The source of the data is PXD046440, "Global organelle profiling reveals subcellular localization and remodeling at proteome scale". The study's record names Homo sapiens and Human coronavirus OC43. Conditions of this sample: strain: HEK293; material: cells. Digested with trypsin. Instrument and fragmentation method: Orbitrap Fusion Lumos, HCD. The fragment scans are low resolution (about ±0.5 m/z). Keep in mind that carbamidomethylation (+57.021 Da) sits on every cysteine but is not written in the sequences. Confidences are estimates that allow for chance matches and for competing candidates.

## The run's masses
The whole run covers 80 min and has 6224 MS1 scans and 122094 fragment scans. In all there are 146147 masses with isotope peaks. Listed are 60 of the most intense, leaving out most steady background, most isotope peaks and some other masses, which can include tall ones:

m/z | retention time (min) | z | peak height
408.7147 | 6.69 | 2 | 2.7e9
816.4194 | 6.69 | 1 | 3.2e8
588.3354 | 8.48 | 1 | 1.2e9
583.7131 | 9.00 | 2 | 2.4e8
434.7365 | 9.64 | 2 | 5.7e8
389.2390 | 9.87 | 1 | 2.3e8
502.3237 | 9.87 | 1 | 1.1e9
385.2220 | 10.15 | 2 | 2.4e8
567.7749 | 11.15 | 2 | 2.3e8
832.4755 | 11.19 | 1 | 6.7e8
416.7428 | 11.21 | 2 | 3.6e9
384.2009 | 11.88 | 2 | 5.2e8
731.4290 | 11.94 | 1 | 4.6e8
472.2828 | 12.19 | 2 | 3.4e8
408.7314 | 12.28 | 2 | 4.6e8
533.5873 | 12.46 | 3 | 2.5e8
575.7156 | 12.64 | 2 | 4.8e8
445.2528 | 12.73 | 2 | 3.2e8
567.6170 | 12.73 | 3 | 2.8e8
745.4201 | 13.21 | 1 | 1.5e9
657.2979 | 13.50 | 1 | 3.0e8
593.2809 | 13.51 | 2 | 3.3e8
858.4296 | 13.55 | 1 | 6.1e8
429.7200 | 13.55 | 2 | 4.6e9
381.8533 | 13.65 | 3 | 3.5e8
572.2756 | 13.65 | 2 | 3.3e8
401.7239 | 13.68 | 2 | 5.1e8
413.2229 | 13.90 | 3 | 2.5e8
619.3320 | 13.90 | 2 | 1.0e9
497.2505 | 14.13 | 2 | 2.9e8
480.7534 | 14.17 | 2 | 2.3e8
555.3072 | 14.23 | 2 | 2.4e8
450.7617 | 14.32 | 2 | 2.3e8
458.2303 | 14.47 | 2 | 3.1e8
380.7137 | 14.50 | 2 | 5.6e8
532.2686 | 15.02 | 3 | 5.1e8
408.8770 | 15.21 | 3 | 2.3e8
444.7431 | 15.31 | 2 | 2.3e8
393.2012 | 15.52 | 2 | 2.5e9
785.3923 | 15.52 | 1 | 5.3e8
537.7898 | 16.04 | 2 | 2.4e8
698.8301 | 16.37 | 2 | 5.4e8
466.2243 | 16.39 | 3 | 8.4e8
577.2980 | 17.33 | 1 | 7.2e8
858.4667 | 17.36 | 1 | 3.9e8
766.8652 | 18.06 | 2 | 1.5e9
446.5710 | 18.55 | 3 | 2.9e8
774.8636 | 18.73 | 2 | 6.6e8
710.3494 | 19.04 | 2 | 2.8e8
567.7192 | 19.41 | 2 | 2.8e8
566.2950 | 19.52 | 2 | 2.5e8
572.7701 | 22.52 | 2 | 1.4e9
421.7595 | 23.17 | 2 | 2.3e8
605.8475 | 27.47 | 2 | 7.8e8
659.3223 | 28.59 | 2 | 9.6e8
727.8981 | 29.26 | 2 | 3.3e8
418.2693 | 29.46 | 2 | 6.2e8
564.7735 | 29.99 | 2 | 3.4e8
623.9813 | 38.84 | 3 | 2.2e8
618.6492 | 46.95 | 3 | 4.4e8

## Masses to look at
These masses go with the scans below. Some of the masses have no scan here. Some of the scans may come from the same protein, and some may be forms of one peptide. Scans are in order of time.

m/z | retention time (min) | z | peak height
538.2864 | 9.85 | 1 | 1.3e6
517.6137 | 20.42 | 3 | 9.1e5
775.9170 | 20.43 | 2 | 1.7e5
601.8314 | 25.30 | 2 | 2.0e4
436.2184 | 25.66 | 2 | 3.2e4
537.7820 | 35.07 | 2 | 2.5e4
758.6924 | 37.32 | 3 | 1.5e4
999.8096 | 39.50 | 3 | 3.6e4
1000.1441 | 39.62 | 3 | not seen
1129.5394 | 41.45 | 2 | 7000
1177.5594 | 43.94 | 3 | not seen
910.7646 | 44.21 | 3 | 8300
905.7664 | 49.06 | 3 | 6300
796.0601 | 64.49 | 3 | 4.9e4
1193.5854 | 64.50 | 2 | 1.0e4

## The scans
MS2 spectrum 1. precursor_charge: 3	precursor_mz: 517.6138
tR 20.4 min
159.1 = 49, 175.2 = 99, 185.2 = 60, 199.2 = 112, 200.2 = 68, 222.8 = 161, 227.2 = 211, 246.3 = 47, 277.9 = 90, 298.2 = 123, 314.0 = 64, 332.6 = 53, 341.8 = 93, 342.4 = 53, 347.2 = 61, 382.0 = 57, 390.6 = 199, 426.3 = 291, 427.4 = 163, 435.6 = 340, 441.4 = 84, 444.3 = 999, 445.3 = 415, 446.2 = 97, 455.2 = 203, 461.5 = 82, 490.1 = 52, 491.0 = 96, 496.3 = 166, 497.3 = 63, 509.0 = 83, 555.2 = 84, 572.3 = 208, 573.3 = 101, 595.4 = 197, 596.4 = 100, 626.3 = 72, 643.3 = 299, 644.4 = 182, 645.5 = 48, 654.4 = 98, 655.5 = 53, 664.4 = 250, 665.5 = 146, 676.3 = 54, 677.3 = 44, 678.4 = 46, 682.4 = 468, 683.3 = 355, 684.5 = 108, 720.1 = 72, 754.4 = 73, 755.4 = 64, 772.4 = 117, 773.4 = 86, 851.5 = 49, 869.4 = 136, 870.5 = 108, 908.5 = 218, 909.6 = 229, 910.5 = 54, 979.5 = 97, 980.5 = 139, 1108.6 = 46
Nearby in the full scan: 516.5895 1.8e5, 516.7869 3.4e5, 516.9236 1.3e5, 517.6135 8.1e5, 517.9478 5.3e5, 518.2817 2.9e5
Peak labels:
| m/z | ion |
|---|---|
| 175.2 | y1+ +R |
| 246.3 | y2+ +A |
| 347.2 | y3+ +T |
| 444.3 | y4+ +P |
| 222.8 | y4++ |
| 572.3 | y5+ +Q |
| 643.3 | y6+ +A |
| 772.4 | y7+ +E |
| 869.4 | y8+ +P |
| 435.6 | y8++ |
| 496.3 | b4+ |
| 595.4 | b5+ +V |
| 298.2 | b5++ |
| 682.4 | b6+ +S |
| 341.8 | b6++ |
| 390.6 | b7++ +P |
| 908.5 | b8+ +E |
| 455.2 | b8++ |
| 979.5 | b9+ +A |
| 626.3 | y6-NH3+ |
| 754.4 | y7-H2O+ |
| 851.5 | y8-H2O+ |
| 664.4 | b6-H2O+ |
| 654.4 | a6+ |
| 426.3 | y8-H2O++ or y4-H2O+ |
| 445.3 | y4+ iso1 |
| 497.3 | b4+ iso1 |
| 573.3 | y5+ iso1 |
| 596.4 | b5+ iso1 |
Peptide call: PRLEVSPEAQPTAR (firm)
From: Rab11 family-interacting protein 1 (RAB11FIP1, Q6WKZ4)

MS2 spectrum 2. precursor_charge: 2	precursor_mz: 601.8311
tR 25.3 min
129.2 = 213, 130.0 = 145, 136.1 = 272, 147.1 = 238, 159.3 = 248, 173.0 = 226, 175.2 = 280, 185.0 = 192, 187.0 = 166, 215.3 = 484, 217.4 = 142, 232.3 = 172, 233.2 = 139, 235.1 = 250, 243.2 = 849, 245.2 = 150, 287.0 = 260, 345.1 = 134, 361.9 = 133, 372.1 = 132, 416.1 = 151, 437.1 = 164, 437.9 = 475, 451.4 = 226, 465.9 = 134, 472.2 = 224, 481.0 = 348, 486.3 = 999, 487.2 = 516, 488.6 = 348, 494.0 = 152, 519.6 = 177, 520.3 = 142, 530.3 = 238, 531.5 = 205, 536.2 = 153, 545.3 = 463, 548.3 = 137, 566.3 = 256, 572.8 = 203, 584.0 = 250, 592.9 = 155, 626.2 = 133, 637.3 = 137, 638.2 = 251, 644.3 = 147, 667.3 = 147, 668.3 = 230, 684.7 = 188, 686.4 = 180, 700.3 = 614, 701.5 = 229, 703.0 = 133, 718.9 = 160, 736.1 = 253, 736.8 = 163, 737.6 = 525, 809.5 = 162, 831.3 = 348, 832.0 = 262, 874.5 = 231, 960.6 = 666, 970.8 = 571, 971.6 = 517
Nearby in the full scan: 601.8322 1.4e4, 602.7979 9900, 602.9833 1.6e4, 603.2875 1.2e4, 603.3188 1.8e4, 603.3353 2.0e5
Peak labels:
| m/z | ion |
|---|---|
| 147.1 | y1+ +K |
| 416.1 | y3+ +LR |
| 530.3 | y4+ +N |
| 700.3 | y6+ +GL |
| 831.3 | y7+ +M |
| 960.6 | y8+ +E |
| 481.0 | y8++ |
| 545.3 | y9++ +E |
| 243.2 | b2+ +LE |
| 372.1 | b3+ +E |
| 215.3 | a2+ |
| 592.9 | parent-H2O++ |
| 701.5 | y6+ iso1 |
Peptide call: LEEMGLNLRK (firm)
From: Rab11 family-interacting protein 1 (RAB11FIP1, Q6WKZ4)

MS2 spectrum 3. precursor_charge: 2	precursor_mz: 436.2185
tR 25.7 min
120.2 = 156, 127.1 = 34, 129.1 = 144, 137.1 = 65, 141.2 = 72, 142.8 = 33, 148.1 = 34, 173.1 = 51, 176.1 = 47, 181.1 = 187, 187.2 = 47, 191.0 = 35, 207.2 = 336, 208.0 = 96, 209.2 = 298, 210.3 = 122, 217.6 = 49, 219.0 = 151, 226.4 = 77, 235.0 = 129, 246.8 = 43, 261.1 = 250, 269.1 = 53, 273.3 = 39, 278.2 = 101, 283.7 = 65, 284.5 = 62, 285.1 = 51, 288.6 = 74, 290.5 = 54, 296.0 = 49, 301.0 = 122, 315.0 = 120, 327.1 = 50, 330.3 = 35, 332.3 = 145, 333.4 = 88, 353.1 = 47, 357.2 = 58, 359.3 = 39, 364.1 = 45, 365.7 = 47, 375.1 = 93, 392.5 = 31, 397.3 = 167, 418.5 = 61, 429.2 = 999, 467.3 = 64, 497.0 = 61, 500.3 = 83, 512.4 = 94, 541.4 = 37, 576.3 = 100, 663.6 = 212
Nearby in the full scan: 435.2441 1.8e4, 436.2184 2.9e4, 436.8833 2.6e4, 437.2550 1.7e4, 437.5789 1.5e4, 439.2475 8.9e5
Peak labels:
| m/z | ion |
|---|---|
| 261.1 | y2+ +NK |
| 332.3 | y3+ +A |
| 429.2 | y4+ +P |
| 576.3 | y5+ +F |
| 663.6 | y6+ +S |
| 209.2 | b2+ +(pyro)-QP |
| 296.0 | b3+ +S |
| 129.1 | y1-H2O+ |
| 191.0 | b2-H2O+ |
| 278.2 | b3-H2O+ |
| 181.1 | a2+ |
| 120.2 | imm. F |
Peptide call: (pyro)-QPSFPANK (firm)
From: Rab11 family-interacting protein 1 (RAB11FIP1, Q6WKZ4)

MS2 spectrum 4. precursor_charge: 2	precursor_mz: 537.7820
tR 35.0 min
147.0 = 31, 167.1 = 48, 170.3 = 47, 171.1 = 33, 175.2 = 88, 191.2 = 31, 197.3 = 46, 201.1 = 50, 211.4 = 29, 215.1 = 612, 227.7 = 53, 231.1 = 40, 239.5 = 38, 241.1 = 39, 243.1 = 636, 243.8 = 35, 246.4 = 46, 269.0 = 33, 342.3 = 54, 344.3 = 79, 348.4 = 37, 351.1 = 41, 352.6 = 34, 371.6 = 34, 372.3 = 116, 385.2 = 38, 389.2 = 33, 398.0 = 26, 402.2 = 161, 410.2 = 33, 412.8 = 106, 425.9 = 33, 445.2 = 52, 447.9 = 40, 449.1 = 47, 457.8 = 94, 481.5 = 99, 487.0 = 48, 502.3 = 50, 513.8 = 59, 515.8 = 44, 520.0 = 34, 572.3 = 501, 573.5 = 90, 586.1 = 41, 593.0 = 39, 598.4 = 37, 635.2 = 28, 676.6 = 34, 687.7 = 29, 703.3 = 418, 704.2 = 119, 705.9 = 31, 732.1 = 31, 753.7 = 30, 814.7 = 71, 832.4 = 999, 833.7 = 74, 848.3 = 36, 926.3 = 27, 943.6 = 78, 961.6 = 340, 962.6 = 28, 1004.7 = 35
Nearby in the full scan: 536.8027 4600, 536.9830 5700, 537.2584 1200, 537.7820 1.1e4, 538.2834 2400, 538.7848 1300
Relative to scan 2, this peptide measures about 128.10 Da lighter. Recurring here: that scan's b2+ and b3+. Shifted by that mass, divided by the ion's charge: that scan's y4+ to 402.2 (y3+ here), y6+ to 572.3 (y5+ here), y7+ to 703.3 (y6+ here), y8+ to 832.4 (y7+ here), y9++ to 481.5 (y8++ here).
Peak labels:
| m/z | ion |
|---|---|
| 175.2 | y1+ +R |
| 402.2 | y3+ +NL |
| 572.3 | y5+ +GL |
| 703.3 | y6+ +M |
| 832.4 | y7+ +E |
| 961.6 | y8+ +E |
| 481.5 | y8++ |
| 243.1 | b2+ +LE |
| 372.3 | b3+ +E |
| 385.2 | y3-NH3+ |
| 215.1 | a2+ |
| 344.3 | a3+ |
| 573.5 | y5+ iso1 |
| 704.2 | y6+ iso1 |
| 962.6 | y8+ iso1 |
Peptide call: LEEMGLNLR (firm)
From: Rab11 family-interacting protein 1 (RAB11FIP1, Q6WKZ4)

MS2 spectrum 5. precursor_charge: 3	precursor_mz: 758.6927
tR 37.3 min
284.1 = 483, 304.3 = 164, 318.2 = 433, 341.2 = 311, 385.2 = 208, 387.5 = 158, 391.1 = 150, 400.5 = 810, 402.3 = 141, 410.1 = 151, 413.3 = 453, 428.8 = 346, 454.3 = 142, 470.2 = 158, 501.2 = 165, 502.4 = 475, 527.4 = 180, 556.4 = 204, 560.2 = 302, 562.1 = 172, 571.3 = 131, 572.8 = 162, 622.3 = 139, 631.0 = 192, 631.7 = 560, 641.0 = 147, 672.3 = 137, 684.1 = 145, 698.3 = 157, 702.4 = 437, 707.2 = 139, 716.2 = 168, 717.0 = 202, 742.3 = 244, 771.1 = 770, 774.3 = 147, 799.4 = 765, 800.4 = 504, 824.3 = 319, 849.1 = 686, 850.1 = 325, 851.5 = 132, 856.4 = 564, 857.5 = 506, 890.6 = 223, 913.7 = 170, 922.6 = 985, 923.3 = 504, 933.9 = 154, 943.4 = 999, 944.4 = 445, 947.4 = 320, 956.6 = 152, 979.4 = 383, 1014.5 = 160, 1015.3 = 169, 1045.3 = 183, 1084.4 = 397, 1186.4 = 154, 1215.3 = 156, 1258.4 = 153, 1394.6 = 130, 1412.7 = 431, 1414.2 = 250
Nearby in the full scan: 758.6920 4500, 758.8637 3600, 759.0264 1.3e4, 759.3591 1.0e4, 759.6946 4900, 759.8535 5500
Peak labels:
| m/z | ion |
|---|---|
| 387.5 | y3+ +LVR |
| 502.4 | y4+ +D |
| 702.4 | y6+ +AE |
| 799.4 | y7+ +P |
| 400.5 | y7++ |
| 856.4 | y8+ +G |
| 428.8 | y8++ |
| 943.4 | y9+ +S |
| 1014.5 | y10+ +A |
| 1412.7 | y14+ |
| 707.2 | y14++ |
| 771.1 | y15++ +K |
| 849.1 | y17++ +GV |
| 922.6 | y18++ +M(ox) |
| 979.4 | y19++ +L |
| 318.2 | b3+ +EGM |
| 631.0 | b12++ |
| 556.4 | y11-H2O++ |
| 413.3 | b4-H2O+ |
| 560.2 | b5-H2O+ |
| 800.4 | y7+ iso1 |
Peptide call: EGMLM(ox)GVKPGEDASGPAEDLVR (firm)
From: Rab11 family-interacting protein 1 (RAB11FIP1, Q6WKZ4)

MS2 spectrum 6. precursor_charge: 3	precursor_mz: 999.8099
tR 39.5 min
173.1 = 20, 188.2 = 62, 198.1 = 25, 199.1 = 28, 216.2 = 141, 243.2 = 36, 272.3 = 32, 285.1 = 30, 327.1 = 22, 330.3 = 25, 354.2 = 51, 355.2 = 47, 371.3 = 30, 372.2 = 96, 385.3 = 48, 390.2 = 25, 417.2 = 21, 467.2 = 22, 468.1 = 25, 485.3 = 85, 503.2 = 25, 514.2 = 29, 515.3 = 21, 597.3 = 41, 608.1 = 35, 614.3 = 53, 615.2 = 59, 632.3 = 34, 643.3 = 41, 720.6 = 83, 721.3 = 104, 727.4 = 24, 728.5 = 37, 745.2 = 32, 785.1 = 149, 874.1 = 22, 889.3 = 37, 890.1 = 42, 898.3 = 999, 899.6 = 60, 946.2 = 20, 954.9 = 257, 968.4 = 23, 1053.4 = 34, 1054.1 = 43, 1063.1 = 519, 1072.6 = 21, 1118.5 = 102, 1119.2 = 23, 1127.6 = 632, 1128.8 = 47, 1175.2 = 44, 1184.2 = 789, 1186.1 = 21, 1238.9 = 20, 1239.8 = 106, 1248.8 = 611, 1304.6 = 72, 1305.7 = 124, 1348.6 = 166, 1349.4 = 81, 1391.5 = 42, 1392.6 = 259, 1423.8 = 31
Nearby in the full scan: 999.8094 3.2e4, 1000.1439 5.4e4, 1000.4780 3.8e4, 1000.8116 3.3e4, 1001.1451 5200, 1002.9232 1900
Peak labels:
| m/z | ion |
|---|---|
| 272.3 | y2+ +PR |
| 385.3 | y3+ +L |
| 514.2 | y4+ +E |
| 643.3 | y5+ +E |
| 721.3 | y12++ |
| 785.1 | y13++ +Q |
| 898.3 | y15++ +PE |
| 954.9 | y16++ +L |
| 1304.6 | y22++ |
| 1348.6 | y23++ +S |
| 216.2 | b2+ +NT |
| 390.2 | b4+ +SS |
| 503.2 | b5+ +L |
| 632.3 | b6+ +E |
| 745.2 | b7+ +L |
| 198.1 | b2-H2O+ |
| 199.1 | b2-NH3+ |
| 285.1 | b3-H2O+ |
| 372.2 | b4-H2O+ |
| 485.3 | b5-H2O+ |
| 614.3 | b6-H2O+ |
| 615.2 | b6-NH3+ |
| 727.4 | b7-H2O+ |
| 188.2 | a2+ |
| 1118.5 | y19-H2O++ or y19-NH3++ |
Peptide call: NTSSLELEESLPEQPETGRQEEELPR (firm)
From: Rab11 family-interacting protein 1 (RAB11FIP1, Q6WKZ4)

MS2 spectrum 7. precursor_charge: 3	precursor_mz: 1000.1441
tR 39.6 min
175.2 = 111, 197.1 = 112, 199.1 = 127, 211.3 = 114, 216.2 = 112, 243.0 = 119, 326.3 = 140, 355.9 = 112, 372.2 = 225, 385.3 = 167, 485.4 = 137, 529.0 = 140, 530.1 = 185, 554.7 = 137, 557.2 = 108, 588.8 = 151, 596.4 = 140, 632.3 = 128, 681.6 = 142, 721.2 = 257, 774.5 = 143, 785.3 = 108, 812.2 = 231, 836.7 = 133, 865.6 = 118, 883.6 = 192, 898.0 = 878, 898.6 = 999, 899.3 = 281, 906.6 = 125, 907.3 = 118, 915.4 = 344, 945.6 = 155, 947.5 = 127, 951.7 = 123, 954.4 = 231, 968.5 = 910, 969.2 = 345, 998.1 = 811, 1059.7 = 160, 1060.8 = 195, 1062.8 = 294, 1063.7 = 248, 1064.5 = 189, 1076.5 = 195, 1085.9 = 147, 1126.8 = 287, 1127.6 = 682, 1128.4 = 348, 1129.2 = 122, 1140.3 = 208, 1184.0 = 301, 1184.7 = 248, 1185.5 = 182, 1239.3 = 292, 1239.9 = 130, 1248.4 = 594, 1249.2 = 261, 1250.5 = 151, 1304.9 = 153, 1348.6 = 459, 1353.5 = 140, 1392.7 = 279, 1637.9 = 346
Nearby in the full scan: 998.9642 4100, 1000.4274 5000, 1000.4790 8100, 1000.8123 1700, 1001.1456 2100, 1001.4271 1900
Peak labels:
| m/z | ion |
|---|---|
| 175.2 | y1+ +R |
| 385.3 | y3+ +LP |
| 529.0 | y8++ |
| 557.2 | y9++ +G |
| 721.2 | y12++ +PET |
| 785.3 | y13++ +Q(deam) |
| 898.6 | y15++ +PE |
| 998.1 | y17++ +SL |
| 1062.8 | y18++ +E |
| 1127.6 | y19++ +E |
| 1184.0 | y20++ +L |
| 1248.4 | y21++ +E |
| 1348.6 | y23++ +SL |
| 216.2 | b2+ +NT |
| 632.3 | b6+ |
| 199.1 | b2-NH3+ |
| 372.2 | b4-H2O+ |
| 1185.5 | b11-H2O+ |
Peptide call: NTSSLELEESLPEQ(deam)PETGRQEEELPR (speculative); else NTSSLELEESLPEQPETGRQEEELPR isolated at M+1 (speculative); else NTSSLELEESLPEQPETGRQ(deam)EEELPR (speculative)
From: Rab11 family-interacting protein 1 (RAB11FIP1, Q6WKZ4), if the peptide is right

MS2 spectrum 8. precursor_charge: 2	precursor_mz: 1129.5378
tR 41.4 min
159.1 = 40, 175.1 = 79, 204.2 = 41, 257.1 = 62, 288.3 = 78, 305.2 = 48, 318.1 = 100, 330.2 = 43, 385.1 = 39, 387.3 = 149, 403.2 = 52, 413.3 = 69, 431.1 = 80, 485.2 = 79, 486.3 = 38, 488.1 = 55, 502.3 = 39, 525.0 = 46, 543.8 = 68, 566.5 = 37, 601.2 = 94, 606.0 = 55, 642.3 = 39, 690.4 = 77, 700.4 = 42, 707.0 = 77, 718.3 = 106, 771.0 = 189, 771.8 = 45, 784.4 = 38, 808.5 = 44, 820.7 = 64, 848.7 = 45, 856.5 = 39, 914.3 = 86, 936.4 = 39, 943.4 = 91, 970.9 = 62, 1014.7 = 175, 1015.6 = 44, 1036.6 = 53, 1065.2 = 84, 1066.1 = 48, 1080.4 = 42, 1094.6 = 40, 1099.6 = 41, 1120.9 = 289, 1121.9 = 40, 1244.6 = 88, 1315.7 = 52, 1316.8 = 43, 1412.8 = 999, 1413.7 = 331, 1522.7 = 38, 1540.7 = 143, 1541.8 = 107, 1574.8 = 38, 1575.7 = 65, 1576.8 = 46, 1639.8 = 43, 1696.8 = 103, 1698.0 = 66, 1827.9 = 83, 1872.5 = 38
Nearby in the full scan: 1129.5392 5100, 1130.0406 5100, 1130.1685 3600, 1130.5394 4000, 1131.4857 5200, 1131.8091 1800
Against scan 5, this peptide measures about 16.00 Da lighter. Recurring here: scan 5's b3+, y3+, y4+, y8+, y10+, y14+, y14++ and y15++. Shifted by that mass, divided by the ion's charge: scan 5's y18++ to 914.3.
Peak labels:
| m/z | ion |
|---|---|
| 175.1 | y1+ +R |
| 387.3 | y3+ +LV |
| 502.3 | y4+ +D |
| 856.5 | y8+ |
| 1014.7 | y10+ +AS |
| 1412.8 | y14+ |
| 707.0 | y14++ |
| 1540.7 | y15+ +K |
| 771.0 | y15++ |
| 1639.8 | y16+ +V |
| 1696.8 | y17+ +G |
| 1827.9 | y18+ +M |
| 914.3 | y18++ |
| 970.9 | y19++ +L |
| 1036.6 | y20++ +M |
| 1065.2 | y21++ +G |
| 318.1 | b3+ +EGM |
| 431.1 | b4+ +L |
| 718.3 | b7+ +MGV |
| 1244.6 | b12+ |
| 257.1 | y2-NH3+ |
| 485.2 | y4-NH3+ |
| 1522.7 | y15-H2O+ |
| 413.3 | b4-H2O+ |
| 601.2 | b6-H2O+ |
| 700.4 | b7-H2O+ |
| 159.1 | a2+ |
| 403.2 | a4+ |
| 690.4 | a7+ |
| 943.4 | b9+ or y9+ |
| 1015.6 | y10+ iso1 |
| 1413.7 | y14+ iso1 |
| 1541.8 | y15+ iso1 |
Peptide call: EGMLMGVKPGEDASGPAEDLVR (firm)
From: Rab11 family-interacting protein 1 (RAB11FIP1, Q6WKZ4)

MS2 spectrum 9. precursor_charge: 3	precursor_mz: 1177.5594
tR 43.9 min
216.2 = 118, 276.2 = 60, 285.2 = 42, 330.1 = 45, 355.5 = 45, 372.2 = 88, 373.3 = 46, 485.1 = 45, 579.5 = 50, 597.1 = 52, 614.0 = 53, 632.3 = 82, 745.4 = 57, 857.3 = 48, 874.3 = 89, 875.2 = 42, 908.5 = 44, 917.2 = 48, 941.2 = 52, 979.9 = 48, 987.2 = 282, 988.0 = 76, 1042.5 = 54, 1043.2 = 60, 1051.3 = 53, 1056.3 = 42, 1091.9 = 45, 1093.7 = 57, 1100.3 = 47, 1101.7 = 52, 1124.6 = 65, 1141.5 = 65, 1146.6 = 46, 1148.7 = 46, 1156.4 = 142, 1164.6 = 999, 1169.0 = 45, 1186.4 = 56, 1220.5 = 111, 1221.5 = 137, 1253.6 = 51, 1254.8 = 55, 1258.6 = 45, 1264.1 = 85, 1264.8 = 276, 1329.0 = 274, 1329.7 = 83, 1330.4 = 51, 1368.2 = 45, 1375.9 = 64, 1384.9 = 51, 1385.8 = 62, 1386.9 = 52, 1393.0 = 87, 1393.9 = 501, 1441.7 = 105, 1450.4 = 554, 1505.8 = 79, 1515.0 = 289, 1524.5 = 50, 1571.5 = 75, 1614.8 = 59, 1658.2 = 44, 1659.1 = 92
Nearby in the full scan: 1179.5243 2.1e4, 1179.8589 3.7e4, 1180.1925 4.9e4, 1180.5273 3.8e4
Peak labels:
| m/z | ion |
|---|---|
| 276.2 | y4++ |
| 987.2 | y16++ |
| 1164.6 | y19++ +PEQ |
| 1221.5 | y20++ +L |
| 1264.8 | y21++ +S |
| 1329.0 | y22++ +E |
| 1393.9 | y23++ +E |
| 1450.4 | y24++ +L |
| 1515.0 | y25++ +E |
| 1571.5 | y26++ +L |
| 1614.8 | y27++ +S |
| 1658.2 | y28++ +S |
| 216.2 | b2+ +NT |
| 632.3 | b6+ |
| 745.4 | b7+ +L |
| 874.3 | b8+ +E |
| 1156.4 | y19-NH3++ |
| 1505.8 | y25-H2O++ |
| 285.2 | b3-H2O+ |
| 372.2 | b4-H2O+ |
| 857.3 | b8-NH3+ |
| 875.2 | b8+ iso1 |
Peptide call: NTSSLELEESLPEQPETGRQ(deam)EEELPRFPCK (tentative); else NTSSLELEESLPEQ(deam)PETGRQEEELPRFPCK (tentative)
From: Rab11 family-interacting protein 1 (RAB11FIP1, Q6WKZ4)

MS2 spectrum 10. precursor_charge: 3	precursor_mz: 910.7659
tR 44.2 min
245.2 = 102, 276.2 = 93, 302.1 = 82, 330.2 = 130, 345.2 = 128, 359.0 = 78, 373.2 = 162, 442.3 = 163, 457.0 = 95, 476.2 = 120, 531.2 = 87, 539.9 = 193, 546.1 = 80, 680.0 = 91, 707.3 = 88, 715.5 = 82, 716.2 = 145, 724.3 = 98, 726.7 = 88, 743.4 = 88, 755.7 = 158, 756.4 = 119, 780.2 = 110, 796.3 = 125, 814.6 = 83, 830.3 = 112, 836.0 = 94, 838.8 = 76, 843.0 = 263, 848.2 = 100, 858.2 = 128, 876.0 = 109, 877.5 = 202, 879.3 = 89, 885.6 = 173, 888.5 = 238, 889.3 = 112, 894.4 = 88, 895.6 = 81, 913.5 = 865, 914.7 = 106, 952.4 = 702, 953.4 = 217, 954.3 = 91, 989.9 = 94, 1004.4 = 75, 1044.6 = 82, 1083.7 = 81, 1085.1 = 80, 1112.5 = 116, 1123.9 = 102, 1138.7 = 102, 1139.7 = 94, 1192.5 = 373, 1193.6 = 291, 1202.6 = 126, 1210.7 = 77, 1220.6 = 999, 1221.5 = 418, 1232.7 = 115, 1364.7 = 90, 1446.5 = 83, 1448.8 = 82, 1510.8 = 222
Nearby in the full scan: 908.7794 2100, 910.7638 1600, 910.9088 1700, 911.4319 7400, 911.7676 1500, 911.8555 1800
Peak labels:
| m/z | ion |
|---|---|
| 952.4 | y8+ |
| 707.3 | y13++ |
| 1510.8 | y14+ +P |
| 1123.9 | y21++ |
| 743.4 | b7+ |
| 913.5 | b9+ +VA |
| 1220.6 | b12+ +PPL |
| 1192.5 | y11-NH3+ |
| 1202.6 | b12-H2O+ |
| 914.7 | b9+ iso1 |
| 953.4 | y8+ iso1 |
| 1193.6 | y11-NH3+ iso1 |
| 1221.5 | b12+ iso1 |
Peptide call: ARDAAEEVAPPLPM(ox)GASVPSIDSM(ox)MR (tentative); else ARDAAEEVAPPLPM(ox)GASVPSIDSMM(ox)R (tentative)
From: Rab11 family-interacting protein 1 (RAB11FIP1, Q6WKZ4)

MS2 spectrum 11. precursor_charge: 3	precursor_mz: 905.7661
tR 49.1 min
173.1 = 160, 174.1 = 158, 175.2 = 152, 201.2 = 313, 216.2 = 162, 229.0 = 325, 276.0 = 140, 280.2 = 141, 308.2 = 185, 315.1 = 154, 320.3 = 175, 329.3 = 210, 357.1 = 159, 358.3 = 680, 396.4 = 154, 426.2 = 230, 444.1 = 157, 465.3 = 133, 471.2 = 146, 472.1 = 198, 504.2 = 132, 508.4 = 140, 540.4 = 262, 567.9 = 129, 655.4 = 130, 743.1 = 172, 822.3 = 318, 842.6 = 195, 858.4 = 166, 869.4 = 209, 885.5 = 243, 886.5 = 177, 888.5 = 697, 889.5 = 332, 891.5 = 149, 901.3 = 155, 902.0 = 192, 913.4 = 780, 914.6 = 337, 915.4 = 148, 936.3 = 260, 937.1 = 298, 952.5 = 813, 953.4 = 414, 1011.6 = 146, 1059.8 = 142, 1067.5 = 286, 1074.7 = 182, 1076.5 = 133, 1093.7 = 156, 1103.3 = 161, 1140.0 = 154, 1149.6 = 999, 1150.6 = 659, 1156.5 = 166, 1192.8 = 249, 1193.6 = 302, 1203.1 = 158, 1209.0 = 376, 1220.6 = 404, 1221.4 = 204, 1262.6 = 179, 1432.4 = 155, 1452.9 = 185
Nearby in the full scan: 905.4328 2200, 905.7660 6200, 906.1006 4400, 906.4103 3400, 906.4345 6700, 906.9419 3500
Peak labels:
| m/z | ion |
|---|---|
| 540.4 | y4+ |
| 655.4 | y5+ +D |
| 952.5 | y8+ +PSI |
| 901.3 | y17++ |
| 937.1 | y18++ +A |
| 842.6 | b8+ |
| 913.4 | b9+ +A |
| 1220.6 | b12+ +PPL |
| 396.4 | b4-H2O+ |
| 315.1 | a3+ |
| 885.5 | a9+ |
| 914.6 | b9+ iso1 |
| 953.4 | y8+ iso1 |
| 1221.4 | b12+ iso1 |
Peptide call: ARDAAEEVAPPLPMGASVPSIDSM(ox)MR isolated at M+1 (tentative); else ARDAAEEVAPPLPMGASVPSIDSMM(ox)R isolated at M+1 (tentative)
From: Rab11 family-interacting protein 1 (RAB11FIP1, Q6WKZ4)

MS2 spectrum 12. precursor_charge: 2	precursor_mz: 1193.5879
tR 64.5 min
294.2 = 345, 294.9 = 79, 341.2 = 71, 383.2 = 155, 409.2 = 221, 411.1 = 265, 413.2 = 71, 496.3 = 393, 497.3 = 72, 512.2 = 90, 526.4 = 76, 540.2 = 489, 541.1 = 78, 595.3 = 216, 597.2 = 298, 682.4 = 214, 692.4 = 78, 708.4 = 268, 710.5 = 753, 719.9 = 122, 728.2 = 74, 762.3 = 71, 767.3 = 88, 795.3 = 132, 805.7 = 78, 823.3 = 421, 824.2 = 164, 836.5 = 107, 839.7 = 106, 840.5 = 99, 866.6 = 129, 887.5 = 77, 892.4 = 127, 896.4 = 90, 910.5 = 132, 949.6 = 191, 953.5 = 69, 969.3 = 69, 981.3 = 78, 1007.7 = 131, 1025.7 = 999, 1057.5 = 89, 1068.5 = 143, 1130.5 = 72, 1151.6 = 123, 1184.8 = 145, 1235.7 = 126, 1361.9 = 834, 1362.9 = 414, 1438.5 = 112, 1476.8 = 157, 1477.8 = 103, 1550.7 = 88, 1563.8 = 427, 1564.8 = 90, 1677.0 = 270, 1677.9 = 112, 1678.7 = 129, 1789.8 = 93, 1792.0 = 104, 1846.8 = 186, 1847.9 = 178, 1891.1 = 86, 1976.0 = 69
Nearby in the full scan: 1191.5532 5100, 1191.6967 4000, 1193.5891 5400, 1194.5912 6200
Peak labels:
| m/z | ion |
|---|---|
| 294.2 | y2+ +FK |
| 409.2 | y3+ +D |
| 496.3 | y4+ +S |
| 595.3 | y5+ +V |
| 708.4 | y6+ +L |
| 836.5 | y7+ +Q |
| 949.6 | y8+ +L |
| 1151.6 | y10+ +SD |
| 1361.9 | y12+ +PL |
| 1476.8 | y13+ +D |
| 1563.8 | y14+ +S |
| 1677.0 | y15+ +L |
| 1789.8 | y16+ +L |
| 1846.8 | y17+ +G |
| 1976.0 | y18+ +E |
| 1057.5 | y19++ +H |
| 411.1 | b4+ |
| 540.2 | b5+ +E |
| 597.2 | b6+ +G |
| 710.5 | b7+ +L |
| 823.3 | b8+ +L |
| 910.5 | b9+ +S |
| 1025.7 | b10+ +D |
| 1235.7 | b12+ +PL |
| 1550.7 | b15+ +SDL |
| 1678.7 | b16+ +Q |
| 1792.0 | b17+ +L |
| 896.4 | b17++ |
| 1891.1 | b18+ +V |
| 692.4 | b7-H2O+ |
| 892.4 | b9-H2O+ |
| 383.2 | a4+ |
| 512.2 | a5+ |
| 682.4 | a7+ |
| 795.3 | a8+ |
| 1184.8 | parent-H2O++ |
| 497.3 | y4+ iso1 |
| 541.1 | b5+ iso1 |
| 824.2 | b8+ iso1 |
| 1362.9 | y12+ iso1 |
| 1477.8 | y13+ iso1 |
| 1564.8 | y14+ iso1 |
| 1677.9 | y15+ iso1 |
| 1847.9 | y17+ iso1 |
Peptide call: ASDHEGLLSDPLSDLQLVSDFK (firm)
From: Rab11 family-interacting protein 1 (RAB11FIP1, Q6WKZ4)

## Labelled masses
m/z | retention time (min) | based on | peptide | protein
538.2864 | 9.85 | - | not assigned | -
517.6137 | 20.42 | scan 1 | PRLEVSPEAQPTAR | RAB11FIP1
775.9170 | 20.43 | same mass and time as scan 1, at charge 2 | PRLEVSPEAQPTAR | RAB11FIP1
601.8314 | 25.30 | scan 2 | LEEMGLNLRK | RAB11FIP1
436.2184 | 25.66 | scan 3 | (pyro)-QPSFPANK | RAB11FIP1
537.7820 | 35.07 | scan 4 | LEEMGLNLR | RAB11FIP1
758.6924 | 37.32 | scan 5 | EGMLM(ox)GVKPGEDASGPAEDLVR | RAB11FIP1
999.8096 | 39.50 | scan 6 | NTSSLELEESLPEQPETGRQEEELPR | RAB11FIP1
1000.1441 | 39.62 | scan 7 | NTSSLELEESLPEQ(deam)PETGRQEEELPR (only a guess) | RAB11FIP1, if the peptide is right
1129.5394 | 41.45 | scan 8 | EGMLMGVKPGEDASGPAEDLVR | RAB11FIP1
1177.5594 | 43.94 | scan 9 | NTSSLELEESLPEQPETGRQ(deam)EEELPRFPCK (uncertain) | RAB11FIP1
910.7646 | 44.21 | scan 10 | ARDAAEEVAPPLPM(ox)GASVPSIDSM(ox)MR (site uncertain) | RAB11FIP1
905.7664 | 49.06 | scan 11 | ARDAAEEVAPPLPMGASVPSIDSM(ox)MR isolated at M+1 (site uncertain) | RAB11FIP1
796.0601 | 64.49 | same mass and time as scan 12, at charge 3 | ASDHEGLLSDPLSDLQLVSDFK | RAB11FIP1
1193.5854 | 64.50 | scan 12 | ASDHEGLLSDPLSDLQLVSDFK | RAB11FIP1

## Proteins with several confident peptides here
- Scans 1, 2, 3, 4, 5, 6, 8, 9, 10, 11 and 12: 9 peptides of Rab11 family-interacting protein 1 (RAB11FIP1, Q6WKZ4). These scans cover residues 464-485, 540-553, 658-665, 683-712, 764-789, 791-800 and 927-948 of its 1283 residues. Scan 7 may belong here too.